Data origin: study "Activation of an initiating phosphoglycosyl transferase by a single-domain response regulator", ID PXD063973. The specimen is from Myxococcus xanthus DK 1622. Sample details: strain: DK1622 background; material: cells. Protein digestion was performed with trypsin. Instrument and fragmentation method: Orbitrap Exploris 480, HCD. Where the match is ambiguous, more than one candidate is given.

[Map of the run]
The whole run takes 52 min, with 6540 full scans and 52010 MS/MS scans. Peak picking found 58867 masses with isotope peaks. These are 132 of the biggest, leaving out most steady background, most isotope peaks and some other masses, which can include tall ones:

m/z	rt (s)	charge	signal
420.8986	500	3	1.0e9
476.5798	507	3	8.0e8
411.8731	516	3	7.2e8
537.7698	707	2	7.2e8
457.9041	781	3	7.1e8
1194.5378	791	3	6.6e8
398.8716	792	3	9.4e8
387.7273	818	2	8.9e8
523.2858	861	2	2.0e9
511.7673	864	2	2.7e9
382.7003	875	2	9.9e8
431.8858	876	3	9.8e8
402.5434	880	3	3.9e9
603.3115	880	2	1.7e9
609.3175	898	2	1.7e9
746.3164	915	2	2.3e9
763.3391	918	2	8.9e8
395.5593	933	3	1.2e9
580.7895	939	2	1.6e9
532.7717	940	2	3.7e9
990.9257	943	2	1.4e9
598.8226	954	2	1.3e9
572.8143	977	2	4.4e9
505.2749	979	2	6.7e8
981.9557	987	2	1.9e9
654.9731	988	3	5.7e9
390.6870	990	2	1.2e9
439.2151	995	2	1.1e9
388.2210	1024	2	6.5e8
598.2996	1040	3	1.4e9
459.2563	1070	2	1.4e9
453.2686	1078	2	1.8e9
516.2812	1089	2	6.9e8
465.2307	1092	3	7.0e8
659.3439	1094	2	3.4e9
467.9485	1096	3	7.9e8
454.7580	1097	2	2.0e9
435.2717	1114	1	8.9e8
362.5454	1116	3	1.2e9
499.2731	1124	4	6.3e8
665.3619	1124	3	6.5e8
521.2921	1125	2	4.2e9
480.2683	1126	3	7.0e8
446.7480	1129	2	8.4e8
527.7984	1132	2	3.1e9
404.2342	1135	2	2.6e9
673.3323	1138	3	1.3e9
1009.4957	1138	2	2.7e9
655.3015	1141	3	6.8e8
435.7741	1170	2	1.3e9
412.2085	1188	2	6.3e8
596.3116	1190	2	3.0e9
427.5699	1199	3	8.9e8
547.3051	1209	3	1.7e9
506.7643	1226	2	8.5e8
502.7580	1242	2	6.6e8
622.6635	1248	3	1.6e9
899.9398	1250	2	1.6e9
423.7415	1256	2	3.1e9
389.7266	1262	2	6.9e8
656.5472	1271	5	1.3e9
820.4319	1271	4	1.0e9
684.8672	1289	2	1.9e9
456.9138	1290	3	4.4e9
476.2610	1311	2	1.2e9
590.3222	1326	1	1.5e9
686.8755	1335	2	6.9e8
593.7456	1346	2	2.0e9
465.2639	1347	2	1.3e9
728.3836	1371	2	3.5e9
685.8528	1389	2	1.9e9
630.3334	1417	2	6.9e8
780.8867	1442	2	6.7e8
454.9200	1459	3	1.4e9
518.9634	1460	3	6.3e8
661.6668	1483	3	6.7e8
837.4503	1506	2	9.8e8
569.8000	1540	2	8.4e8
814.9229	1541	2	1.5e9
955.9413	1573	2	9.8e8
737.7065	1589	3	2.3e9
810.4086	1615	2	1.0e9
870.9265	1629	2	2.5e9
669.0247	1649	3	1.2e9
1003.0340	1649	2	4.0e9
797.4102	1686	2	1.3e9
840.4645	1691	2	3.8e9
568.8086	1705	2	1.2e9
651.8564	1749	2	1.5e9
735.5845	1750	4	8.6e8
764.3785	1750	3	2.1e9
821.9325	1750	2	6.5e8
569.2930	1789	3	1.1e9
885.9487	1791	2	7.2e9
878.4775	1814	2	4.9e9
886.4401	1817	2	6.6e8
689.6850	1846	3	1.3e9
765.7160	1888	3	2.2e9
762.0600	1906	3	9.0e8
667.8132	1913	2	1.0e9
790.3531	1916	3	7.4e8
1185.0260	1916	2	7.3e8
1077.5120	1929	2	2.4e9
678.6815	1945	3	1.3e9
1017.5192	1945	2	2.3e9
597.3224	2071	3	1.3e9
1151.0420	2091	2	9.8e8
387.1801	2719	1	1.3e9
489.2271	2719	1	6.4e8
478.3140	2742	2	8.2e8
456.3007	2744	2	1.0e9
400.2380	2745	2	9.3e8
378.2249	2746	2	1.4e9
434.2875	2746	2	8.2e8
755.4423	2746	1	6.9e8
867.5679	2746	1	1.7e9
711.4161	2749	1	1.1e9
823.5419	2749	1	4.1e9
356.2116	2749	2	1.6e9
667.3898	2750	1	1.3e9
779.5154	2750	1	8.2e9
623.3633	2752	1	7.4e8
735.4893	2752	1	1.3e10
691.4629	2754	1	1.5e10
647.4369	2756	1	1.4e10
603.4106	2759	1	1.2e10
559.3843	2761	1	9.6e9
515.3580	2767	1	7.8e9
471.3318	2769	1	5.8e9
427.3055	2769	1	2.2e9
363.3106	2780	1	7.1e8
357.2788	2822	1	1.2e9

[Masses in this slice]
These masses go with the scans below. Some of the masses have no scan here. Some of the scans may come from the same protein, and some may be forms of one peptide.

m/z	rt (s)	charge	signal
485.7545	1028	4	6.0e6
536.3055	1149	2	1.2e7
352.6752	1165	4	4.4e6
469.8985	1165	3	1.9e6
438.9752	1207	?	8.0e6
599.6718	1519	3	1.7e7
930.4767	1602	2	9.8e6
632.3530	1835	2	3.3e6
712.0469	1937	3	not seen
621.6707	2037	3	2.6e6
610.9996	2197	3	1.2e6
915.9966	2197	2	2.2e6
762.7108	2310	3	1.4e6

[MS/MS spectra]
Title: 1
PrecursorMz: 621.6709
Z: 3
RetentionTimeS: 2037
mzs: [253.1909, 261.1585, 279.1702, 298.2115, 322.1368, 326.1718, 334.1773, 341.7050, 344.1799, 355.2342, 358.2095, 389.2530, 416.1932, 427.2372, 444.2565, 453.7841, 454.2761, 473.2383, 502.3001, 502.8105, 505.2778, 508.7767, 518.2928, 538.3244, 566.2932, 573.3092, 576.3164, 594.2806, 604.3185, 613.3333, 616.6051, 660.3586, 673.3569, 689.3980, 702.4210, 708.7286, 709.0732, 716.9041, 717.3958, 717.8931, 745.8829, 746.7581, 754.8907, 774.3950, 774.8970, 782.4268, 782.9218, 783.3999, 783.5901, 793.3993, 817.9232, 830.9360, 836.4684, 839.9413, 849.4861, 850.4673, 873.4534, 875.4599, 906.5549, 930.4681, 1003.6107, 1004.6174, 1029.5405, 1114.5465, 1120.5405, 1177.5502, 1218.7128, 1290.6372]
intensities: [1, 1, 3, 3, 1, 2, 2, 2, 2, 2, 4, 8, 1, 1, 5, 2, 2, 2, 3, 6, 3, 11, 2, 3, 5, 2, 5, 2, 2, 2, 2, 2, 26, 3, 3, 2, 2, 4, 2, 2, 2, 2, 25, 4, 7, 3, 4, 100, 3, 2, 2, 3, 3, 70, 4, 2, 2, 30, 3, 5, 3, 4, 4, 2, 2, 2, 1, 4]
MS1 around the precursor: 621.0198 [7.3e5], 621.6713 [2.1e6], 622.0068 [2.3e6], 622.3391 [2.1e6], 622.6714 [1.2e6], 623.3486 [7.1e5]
Call: LALGYTLDELRNDITR
Confidence in the match: 99%
Explained peaks: b3 at 298.2115; GYT internal at 322.1368; LGY internal at 334.1773; b4 at 355.2342; y3 at 389.2530; y7++ at 444.2565; y8++ at 508.7767; b5 at 518.2928; y9++ at 566.2932; y11++ at 673.3569; y12-H2O++ at 745.8829; y12++ at 754.8907; y13-H2O++ at 774.3950; y13-H2O++ 13C at 774.8970; y13++ at 783.3999; y14-H2O++ at 830.9360; y14++ at 839.9413; y15++ at 875.4599; y9-NH3 at 1114.5465
Apparently also in the isolation window: VDRIEPYGVFLAFPGGK, charge 3, m/z 622.34; its peaks: y4 at 358.2095; y5 at 505.2778; y6 at 576.3164; b5 at 613.3333; y7 at 689.3980; y8 at 836.4684; b8 at 930.4681; b9 at 1029.5405

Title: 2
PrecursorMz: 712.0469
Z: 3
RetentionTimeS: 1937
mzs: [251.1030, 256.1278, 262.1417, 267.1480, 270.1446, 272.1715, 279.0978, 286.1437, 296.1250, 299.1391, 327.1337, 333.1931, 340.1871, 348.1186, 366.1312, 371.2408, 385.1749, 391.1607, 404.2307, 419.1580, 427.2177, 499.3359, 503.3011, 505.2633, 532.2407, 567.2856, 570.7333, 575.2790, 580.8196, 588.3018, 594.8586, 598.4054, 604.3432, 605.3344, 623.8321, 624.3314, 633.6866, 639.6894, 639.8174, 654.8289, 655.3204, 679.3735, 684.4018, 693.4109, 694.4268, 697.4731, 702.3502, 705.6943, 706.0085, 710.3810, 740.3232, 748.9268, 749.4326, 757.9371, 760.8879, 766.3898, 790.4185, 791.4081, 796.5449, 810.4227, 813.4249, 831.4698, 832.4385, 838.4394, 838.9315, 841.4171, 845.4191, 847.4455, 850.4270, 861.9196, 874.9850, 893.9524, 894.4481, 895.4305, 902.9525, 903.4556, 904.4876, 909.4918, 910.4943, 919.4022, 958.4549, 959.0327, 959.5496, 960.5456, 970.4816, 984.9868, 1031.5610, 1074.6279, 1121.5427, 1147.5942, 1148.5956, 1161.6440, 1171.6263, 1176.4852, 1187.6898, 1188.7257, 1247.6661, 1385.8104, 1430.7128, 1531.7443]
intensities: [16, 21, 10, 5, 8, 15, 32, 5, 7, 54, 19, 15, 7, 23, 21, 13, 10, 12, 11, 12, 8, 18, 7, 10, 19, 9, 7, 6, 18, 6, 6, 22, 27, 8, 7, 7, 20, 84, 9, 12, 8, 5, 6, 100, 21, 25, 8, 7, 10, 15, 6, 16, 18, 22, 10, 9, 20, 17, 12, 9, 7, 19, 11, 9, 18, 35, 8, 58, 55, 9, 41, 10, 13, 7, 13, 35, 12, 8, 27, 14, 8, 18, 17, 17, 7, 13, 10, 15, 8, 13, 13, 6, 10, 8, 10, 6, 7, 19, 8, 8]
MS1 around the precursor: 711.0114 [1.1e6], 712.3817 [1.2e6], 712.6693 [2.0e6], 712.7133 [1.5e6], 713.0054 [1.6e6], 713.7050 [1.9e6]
Call: DTPASFEPTLDYVVVKVPR as its M+1 isotope
Confidence in the match: 99%
Explained peaks: PAS internal at 256.1278; TPA internal at 270.1446; y2 at 272.1715; a3 at 286.1437; b3-H2O at 296.1250; y3 at 371.2408; b4 at 385.1749; PTLD internal at 427.2177; y4 at 499.3359; PASFE internal at 532.2407; y5 at 598.4054; y17+++ at 639.6894; y12-H2O++ at 684.4018; y12++ at 693.4109; y6 at 697.4731; y13-H2O++ at 748.9268; y13-NH3++ at 749.4326; y13++ at 757.9371; y7 at 796.5449; y14++ at 831.4698; y15++ at 874.9850; y16++ at 910.4943; y17++ at 959.0327; y9 at 1074.6279; y12 at 1385.8104

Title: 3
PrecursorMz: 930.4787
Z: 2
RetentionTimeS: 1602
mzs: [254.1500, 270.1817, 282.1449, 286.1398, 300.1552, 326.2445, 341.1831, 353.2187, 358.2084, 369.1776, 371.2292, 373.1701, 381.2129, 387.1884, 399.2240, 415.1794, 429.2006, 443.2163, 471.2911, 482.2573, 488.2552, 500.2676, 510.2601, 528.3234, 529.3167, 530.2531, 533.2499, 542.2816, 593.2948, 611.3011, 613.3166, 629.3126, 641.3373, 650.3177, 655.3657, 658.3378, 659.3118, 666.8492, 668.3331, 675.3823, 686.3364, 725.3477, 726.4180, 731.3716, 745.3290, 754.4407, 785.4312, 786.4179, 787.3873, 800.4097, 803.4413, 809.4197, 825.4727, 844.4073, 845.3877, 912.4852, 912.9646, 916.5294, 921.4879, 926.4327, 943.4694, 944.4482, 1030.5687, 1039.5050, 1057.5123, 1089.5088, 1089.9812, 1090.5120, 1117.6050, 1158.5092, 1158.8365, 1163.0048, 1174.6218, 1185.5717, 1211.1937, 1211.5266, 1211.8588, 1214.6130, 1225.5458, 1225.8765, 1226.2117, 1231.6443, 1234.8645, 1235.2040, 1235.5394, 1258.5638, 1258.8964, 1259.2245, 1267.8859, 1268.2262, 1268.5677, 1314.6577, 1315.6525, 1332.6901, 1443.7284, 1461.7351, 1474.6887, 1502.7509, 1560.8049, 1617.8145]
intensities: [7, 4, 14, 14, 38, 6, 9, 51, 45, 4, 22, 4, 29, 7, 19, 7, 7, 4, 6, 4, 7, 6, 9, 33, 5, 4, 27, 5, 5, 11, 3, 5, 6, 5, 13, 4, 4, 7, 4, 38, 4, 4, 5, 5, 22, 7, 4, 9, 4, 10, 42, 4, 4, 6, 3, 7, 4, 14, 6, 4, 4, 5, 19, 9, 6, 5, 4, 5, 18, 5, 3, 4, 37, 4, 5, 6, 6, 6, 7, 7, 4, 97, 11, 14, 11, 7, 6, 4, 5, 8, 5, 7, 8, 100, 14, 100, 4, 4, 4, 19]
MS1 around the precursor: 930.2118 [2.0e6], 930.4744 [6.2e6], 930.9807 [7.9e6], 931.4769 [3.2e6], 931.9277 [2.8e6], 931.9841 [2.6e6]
Call: EIGVETGGSNIQFGINPK
Confidence in the match: 99%
Explained peaks: IGV internal at 270.1817; b3-H2O at 282.1449; GVE internal at 286.1398; b3 at 300.1552; y3-NH3 at 341.1831; y3 at 358.2084; a4 at 371.2292; b4-H2O at 381.2129; GVET internal at 387.1884; b4 at 399.2240; y4 at 471.2911; b5-H2O at 510.2601; b6-H2O at 611.3011; b6 at 629.3126; y13-NH3++ at 658.3378; y13++ at 666.8492; y6 at 675.3823; b7 at 686.3364; b8-H2O at 725.3477; y14++ at 731.3716; y7-NH3 at 786.4179; y16-H2O++ at 800.4097; y7 at 803.4413; y16++ at 809.4197; y8 at 916.5294; y9 at 1030.5687; b11-H2O at 1039.5050; b11 at 1057.5123; y10 at 1117.6050; y11 at 1174.6218; b12 at 1185.5717; y12-NH3 at 1214.6130; y12 at 1231.6443; y13 at 1332.6901; y14-H2O at 1443.7284; y14 at 1461.7351; b15 at 1502.7509; y15 at 1560.8049; y16 at 1617.8145

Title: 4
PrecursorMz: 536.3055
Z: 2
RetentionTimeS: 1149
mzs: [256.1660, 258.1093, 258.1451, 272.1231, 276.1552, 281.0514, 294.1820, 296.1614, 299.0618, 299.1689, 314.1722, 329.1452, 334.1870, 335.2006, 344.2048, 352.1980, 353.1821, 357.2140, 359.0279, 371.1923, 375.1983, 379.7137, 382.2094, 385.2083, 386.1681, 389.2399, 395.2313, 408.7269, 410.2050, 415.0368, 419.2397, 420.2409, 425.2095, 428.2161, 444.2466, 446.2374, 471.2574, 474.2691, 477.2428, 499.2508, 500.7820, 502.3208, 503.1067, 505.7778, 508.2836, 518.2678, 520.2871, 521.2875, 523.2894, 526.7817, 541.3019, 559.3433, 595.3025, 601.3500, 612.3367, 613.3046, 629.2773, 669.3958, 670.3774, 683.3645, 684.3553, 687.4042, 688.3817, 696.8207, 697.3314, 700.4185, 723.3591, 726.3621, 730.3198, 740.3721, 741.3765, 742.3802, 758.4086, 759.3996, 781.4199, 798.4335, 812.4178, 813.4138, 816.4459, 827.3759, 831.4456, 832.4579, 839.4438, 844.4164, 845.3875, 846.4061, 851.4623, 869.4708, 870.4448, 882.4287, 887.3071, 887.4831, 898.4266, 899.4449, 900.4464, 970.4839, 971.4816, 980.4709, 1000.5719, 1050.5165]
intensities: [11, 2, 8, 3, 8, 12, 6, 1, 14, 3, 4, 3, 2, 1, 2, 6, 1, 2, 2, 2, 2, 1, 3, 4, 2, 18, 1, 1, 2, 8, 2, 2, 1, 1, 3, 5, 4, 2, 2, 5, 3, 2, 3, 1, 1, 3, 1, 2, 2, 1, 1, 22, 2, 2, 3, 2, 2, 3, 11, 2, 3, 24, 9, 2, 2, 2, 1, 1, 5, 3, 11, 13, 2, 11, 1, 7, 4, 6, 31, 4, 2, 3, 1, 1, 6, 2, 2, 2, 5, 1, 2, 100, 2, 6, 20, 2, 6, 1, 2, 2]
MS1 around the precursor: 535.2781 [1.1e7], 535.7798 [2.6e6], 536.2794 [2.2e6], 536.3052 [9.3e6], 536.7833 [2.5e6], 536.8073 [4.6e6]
Call: ALAEQGILEK
Confidence in the match: 99%
Explained peaks: b3 at 256.1660; EQ internal at 258.1093; y2-H2O at 258.1451; y2 at 276.1552; LAE-H2O internal at 296.1614; QGI internal at 299.1689; LAE internal at 314.1722; AEQ internal at 329.1452; y6-H2O++ at 335.2006; y6++ at 344.2048; a4 at 357.2140; b4 at 385.2083; AEQG internal at 386.1681; y3 at 389.2399; y7++ at 408.7269; EQGI internal at 428.2161; y8++ at 444.2466; y9++ at 500.7820; y4 at 502.3208; y5 at 559.3433; y6-H2O at 669.3958; y6-NH3 at 670.3774; b7 at 683.3645; y6 at 687.4042; y7-H2O at 798.4335; y7 at 816.4459; y8-H2O at 869.4708; y8 at 887.4831; y9 at 1000.5719

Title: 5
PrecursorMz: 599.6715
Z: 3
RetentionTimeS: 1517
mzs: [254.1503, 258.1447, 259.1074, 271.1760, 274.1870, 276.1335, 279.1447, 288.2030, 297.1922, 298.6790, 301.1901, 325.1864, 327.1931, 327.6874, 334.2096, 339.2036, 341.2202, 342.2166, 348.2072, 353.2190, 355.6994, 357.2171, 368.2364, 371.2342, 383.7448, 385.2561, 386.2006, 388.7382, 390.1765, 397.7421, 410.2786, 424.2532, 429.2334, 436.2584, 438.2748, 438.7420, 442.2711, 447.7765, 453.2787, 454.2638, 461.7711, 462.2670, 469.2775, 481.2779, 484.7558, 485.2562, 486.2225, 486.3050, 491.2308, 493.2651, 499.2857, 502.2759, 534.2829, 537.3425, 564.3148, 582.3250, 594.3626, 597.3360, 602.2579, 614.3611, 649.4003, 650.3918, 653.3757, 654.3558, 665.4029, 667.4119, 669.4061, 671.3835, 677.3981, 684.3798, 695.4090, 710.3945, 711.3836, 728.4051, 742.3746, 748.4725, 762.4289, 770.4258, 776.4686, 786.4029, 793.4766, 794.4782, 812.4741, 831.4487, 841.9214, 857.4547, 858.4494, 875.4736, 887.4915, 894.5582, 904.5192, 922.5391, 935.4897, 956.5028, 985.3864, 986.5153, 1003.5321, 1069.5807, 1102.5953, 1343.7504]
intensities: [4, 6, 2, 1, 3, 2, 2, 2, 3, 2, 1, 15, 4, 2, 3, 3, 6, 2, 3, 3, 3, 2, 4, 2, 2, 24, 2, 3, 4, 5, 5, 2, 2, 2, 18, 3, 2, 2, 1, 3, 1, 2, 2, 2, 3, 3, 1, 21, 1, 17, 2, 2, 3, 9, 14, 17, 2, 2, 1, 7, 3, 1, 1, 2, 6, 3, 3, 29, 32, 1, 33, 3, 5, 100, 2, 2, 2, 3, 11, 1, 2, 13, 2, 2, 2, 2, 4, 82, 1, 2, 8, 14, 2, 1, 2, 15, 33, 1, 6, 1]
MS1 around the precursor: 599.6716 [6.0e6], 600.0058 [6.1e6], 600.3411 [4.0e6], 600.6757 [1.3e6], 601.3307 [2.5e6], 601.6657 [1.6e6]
Call: EKPVGAIVQFGGQTPLR
Confidence in the match: 99%
Explained peaks: PVG internal at 254.1503; b2 at 258.1447; y2-NH3 at 271.1760; QF internal at 276.1335; y2 at 288.2030; y5-H2O++ at 298.6790; PVGA internal at 325.1864; y6-H2O++ at 327.1931; b7-H2O++ at 339.2036; IVQ internal at 341.2202; b7++ at 348.2072; y7-H2O++ at 355.6994; y3 at 385.2561; b8-H2O++ at 388.7382; QFGG internal at 390.1765; b8++ at 397.7421; y8-H2O++ at 429.2334; b4-H2O at 436.2584; b4 at 454.2638; b9++ at 461.7711; y4-NH3 at 469.2775; y4 at 486.3050; y9-H2O++ at 493.2651; PVGAIV internal at 537.3425; b6-H2O at 564.3148; b6 at 582.3250; y5-NH3 at 597.3360; y5 at 614.3611; y6-H2O at 653.3757; y6-NH3 at 654.3558; a7 at 667.4119; y6 at 671.3835; b7-H2O at 677.3981; b7 at 695.4090; y7-H2O at 710.3945; y7-NH3 at 711.3836; y7 at 728.4051; b8-H2O at 776.4686; b8 at 794.4782; y8-H2O at 857.4547; y8-NH3 at 858.4494; y8 at 875.4736; b9-H2O at 904.5192; b9 at 922.5391; y9 at 1003.5321; y10 at 1102.5953; y13 at 1343.7504

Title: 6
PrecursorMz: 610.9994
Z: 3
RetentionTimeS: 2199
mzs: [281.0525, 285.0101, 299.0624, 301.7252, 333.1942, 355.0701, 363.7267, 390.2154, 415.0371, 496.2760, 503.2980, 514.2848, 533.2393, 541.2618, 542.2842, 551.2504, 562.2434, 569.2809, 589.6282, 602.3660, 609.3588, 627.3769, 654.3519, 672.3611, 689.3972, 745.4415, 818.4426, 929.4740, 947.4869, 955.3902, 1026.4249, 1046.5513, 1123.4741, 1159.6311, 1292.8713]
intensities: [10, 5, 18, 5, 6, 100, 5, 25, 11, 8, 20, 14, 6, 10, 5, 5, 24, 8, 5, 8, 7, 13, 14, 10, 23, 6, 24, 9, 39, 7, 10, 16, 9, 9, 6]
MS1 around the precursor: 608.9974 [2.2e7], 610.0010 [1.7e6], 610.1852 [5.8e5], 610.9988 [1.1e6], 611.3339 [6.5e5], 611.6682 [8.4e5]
Call: ASPTTTILVEESVLGWK
Confidence in the match: 99%
Explained peaks: y2 at 333.1942; y3 at 390.2154; y4 at 503.2980; PTTTI internal at 514.2848; b6-H2O at 541.2618; y5 at 602.3660; PTTTIL internal at 627.3769; b7-H2O at 654.3519; b7 at 672.3611; y6 at 689.3972; y7 at 818.4426; y8-H2O at 929.4740; y8 at 947.4869; y9 at 1046.5513; y10 at 1159.6311

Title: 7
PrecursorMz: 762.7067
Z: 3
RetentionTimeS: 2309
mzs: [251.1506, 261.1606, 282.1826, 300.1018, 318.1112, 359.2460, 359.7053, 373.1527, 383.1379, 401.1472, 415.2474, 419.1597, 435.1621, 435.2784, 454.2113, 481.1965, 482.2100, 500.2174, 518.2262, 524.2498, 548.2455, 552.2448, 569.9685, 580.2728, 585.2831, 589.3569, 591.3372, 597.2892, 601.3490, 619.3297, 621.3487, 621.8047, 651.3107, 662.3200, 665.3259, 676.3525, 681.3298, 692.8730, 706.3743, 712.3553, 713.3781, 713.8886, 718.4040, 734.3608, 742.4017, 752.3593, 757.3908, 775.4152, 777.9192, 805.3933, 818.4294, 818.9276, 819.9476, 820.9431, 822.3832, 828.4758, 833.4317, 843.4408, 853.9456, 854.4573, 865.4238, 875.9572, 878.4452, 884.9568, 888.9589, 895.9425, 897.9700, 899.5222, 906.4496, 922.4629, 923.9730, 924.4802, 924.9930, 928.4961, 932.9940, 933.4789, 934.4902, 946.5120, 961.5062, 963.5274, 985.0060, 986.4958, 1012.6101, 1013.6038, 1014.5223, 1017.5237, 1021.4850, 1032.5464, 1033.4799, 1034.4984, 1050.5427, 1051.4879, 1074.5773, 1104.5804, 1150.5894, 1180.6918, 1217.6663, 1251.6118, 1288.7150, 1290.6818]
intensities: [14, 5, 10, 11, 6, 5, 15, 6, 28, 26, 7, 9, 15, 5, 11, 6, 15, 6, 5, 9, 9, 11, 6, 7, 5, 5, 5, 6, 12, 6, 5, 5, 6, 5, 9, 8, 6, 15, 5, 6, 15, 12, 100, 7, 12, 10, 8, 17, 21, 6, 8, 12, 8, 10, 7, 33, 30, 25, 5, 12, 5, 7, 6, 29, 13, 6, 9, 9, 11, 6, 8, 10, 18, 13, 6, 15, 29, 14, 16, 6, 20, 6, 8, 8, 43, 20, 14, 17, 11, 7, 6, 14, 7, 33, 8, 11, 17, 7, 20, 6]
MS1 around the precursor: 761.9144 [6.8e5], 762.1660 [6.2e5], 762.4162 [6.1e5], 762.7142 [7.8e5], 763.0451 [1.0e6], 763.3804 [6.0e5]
Call: EGMTVEDVHALSAIDPWFLR
Confidence in the match: 90%
Explained peaks: b3-H2O at 300.1018; b3 at 318.1112; y5++ at 359.7053; b4-H2O at 401.1472; b4 at 419.1597; y3 at 435.2784; b5-H2O at 500.2174; b5 at 518.2262; y4 at 621.3487; y12++ at 713.3781; y5 at 718.4040; y6 at 833.4317; y15-H2O++ at 875.9572; y15++ at 884.9568; y7-H2O at 928.4961; y16++ at 934.4902; y7 at 946.5120; y17++ at 985.0060; y18++ at 1050.5427; y9 at 1104.5804; y10 at 1217.6663; y11 at 1288.7150
Apparently also in the isolation window: HISGEPFDVLRGDVIASAPALAPALLSEAK, charge 4, m/z 761.91; its peaks: b2 at 251.1506; b5 at 524.2498; y9 at 899.5222; y10 at 1012.6101; y12 at 1180.6918

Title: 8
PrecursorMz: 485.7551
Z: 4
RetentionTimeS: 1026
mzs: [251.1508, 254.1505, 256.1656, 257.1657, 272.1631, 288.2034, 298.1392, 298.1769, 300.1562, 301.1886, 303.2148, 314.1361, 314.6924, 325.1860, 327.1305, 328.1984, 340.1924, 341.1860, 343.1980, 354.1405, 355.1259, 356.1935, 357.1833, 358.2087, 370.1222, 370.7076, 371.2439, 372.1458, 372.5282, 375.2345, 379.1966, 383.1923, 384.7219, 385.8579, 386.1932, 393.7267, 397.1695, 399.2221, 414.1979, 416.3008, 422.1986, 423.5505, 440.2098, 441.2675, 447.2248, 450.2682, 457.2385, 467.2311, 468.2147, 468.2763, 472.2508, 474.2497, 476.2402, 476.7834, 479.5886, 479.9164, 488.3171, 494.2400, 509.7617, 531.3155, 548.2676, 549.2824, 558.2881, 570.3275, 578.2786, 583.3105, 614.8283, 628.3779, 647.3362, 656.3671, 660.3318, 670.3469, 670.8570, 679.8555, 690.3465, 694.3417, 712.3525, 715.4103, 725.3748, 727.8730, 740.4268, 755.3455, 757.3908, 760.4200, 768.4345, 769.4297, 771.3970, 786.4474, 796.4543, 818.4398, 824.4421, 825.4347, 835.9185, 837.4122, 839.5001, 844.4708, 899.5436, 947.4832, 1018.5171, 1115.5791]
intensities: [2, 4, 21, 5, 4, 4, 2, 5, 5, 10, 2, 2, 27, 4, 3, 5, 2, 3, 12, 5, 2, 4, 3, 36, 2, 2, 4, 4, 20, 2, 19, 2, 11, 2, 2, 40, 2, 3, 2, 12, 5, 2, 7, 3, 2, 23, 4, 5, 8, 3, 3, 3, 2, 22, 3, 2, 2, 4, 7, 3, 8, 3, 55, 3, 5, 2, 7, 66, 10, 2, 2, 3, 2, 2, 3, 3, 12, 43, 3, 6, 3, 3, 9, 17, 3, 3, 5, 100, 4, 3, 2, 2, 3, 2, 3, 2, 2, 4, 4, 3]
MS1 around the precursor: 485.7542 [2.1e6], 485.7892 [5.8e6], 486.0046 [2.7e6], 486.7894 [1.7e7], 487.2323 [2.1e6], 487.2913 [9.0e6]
Call: VGLESPELPAEKEEREK
Confidence in the match: 99%
Explained peaks: y9+++ at 372.5282; b4 at 399.2221; y7++ at 474.2497; y8++ at 509.7617; y9-H2O++ at 549.2824; y9++ at 558.2881; b6 at 583.3105; y10++ at 614.8283; precursor+++ at 647.3362; y11-H2O++ at 670.3469; y5 at 690.3465; b7-H2O at 694.3417; b7 at 712.3525; y12++ at 727.8730; y13++ at 771.3970; y6 at 818.4398; b8 at 825.4347; y14++ at 835.9185; y7 at 947.4832; y8 at 1018.5171; y9 at 1115.5791

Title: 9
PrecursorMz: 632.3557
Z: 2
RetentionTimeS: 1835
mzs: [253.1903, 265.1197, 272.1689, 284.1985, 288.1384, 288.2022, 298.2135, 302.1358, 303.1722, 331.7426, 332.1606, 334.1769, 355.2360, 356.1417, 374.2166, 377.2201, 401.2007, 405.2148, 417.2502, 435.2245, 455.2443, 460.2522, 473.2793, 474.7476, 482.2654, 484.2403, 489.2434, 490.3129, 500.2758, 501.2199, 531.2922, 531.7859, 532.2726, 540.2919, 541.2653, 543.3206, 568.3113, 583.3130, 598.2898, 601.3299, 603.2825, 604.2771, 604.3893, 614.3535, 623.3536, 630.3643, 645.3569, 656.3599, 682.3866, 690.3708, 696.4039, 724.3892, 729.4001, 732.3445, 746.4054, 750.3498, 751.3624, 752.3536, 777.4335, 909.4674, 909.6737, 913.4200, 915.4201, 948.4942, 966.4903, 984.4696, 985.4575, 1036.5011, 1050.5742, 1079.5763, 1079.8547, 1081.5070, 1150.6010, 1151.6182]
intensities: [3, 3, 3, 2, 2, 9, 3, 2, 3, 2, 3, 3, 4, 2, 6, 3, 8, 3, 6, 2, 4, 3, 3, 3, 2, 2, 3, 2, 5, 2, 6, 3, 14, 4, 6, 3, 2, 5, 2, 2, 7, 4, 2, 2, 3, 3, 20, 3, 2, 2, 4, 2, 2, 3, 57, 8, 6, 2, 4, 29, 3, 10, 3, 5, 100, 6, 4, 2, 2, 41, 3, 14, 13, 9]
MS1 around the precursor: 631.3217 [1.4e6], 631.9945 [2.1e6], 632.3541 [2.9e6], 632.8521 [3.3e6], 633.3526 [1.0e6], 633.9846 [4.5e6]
Relative to scan 1, the neutral mass is about 599.29 Da lighter. The peaks in common include that scan's b3 and b4. Moved by the same mass, divided by the ion's charge: scan 1's y12++ to 455.2443 (y7++ here), y14++ to 540.2919 (y9++ here).
Call: LALGYTLDELR
Confidence in the match: 90%
Explained peaks: YT internal at 265.1197; y2 at 288.2022; b3 at 298.2135; LGY internal at 334.1769; b4 at 355.2360; ALGY internal at 405.2148; y3 at 417.2502; LGYT internal at 435.2245; y7++ at 455.2443; y8-H2O++ at 474.7476; y9-H2O++ at 531.2922; y4 at 532.2726; y9++ at 540.2919; b6-H2O at 601.3299; precursor-H2O++ at 623.3536; y5 at 645.3569; y6 at 746.4054; y7 at 909.4674; y8 at 966.4903; y9 at 1079.5763; y10 at 1150.6010
Apparently also in the isolation window: VTEAVITVPAYFNDAQR, charge 3, m/z 631.99; its peaks: y3 at 374.2166; b4 at 401.2007; y4 at 489.2434; b5 at 500.2758; y5 at 603.2825; y6 at 750.3498; y7 at 913.4200; y9 at 1081.5070

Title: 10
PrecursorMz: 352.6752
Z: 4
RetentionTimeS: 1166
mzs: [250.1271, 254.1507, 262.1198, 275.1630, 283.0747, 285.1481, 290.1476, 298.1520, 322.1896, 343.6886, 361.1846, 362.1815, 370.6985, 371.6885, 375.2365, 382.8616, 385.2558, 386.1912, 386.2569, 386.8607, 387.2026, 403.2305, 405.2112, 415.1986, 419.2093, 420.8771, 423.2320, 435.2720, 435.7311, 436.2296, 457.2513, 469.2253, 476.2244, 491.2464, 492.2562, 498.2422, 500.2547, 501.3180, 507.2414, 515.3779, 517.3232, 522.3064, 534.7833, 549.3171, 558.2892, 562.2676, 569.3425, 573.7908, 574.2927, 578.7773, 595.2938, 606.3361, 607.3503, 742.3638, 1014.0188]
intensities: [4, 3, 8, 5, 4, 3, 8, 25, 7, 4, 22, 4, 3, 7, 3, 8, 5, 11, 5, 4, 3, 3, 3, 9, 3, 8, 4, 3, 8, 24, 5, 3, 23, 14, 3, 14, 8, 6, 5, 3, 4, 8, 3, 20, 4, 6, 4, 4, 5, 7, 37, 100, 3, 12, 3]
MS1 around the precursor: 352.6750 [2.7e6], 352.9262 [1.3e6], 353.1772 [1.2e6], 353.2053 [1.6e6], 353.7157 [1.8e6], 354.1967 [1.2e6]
Call: FNFEKFPHADR
Confidence in the match: 99%
Explained peaks: b2 at 262.1198; y2 at 290.1476; y5++ at 298.1520; y3 at 361.1846; y6++ at 371.6885; y9+++ at 382.8616; y10+++ at 420.8771; y7++ at 435.7311; y8-H2O++ at 491.2464; y4 at 498.2422; y8++ at 500.2547; y9++ at 573.7908; y9++ 13C at 574.2927; y5 at 595.2938; y6 at 742.3638

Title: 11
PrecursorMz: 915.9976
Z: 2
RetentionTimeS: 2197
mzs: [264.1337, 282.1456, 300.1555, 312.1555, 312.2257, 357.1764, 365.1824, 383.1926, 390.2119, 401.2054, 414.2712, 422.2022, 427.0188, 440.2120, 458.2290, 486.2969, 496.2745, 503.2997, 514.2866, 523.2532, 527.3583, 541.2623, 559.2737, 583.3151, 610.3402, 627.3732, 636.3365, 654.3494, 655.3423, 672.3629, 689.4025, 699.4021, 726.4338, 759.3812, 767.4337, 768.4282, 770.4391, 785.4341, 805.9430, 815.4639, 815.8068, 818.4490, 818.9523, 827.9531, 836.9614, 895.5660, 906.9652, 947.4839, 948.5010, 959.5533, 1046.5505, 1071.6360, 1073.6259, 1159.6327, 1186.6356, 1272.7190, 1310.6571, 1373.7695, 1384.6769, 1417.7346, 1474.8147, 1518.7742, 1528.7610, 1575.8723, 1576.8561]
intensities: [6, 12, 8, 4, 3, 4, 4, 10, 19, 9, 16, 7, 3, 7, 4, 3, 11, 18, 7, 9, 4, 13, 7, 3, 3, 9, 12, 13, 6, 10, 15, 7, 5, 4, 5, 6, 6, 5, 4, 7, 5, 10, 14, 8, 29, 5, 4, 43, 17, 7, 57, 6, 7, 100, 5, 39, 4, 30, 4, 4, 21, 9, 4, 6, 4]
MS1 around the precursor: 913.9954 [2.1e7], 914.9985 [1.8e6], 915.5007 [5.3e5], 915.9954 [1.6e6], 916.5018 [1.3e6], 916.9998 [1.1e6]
Same neutral mass as scan 6, in a different charge state and at about the same time. Shared peaks include scan 6's b7, y3, y4, y6, y7, y8, y9 and y10.
Call: ASPTTTILVEESVLGWK
Confidence in the match: 99%
Explained peaks: PTT-H2O internal at 282.1456; PTT internal at 300.1555; b4 at 357.1764; y3 at 390.2119; PTTT internal at 401.2054; b5-H2O at 440.2120; b5 at 458.2290; y4 at 503.2997; PTTTI internal at 514.2866; b6-H2O at 541.2623; b6 at 559.2737; PTTTIL internal at 627.3732; b7-H2O at 654.3494; b7 at 672.3629; y6 at 689.4025; b8-H2O at 767.4337; b8 at 785.4341; y7 at 818.4490; y15-H2O++ at 827.9531; y15++ at 836.9614; y8 at 947.4839; y9 at 1046.5505; y10 at 1159.6327; y11 at 1272.7190; y12 at 1373.7695; y13 at 1474.8147; y14 at 1575.8723

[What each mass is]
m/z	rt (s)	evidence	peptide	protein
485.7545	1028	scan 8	VGLESPELPAEKEEREK	carB
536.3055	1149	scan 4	ALAEQGILEK	carB
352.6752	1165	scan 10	FNFEKFPHADR	carB
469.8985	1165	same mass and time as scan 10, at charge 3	FNFEKFPHADR	carB
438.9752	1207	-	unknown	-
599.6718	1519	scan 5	EKPVGAIVQFGGQTPLR	carB
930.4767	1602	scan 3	EIGVETGGSNIQFGINPK	carB
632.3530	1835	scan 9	LALGYTLDELR	carB
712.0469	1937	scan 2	DTPASFEPTLDYVVVKVPR as its M+1 isotope	carB
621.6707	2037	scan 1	LALGYTLDELRNDITR	carB
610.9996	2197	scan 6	ASPTTTILVEESVLGWK	carB
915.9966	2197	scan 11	ASPTTTILVEESVLGWK	carB
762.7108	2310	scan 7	EGMTVEDVHALSAIDPWFLR	carB

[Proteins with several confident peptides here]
- Scans 1, 2, 3, 4, 5, 6, 7, 8, 9, 10 and 11: 10 peptides of Carbamoyl phosphate synthase large chain (carB, Q1D6Y8). These scans cover residues 101-110, 198-214, 274-291, 326-371, 406-422, 445-464 and 633-649 of its 1083 residues.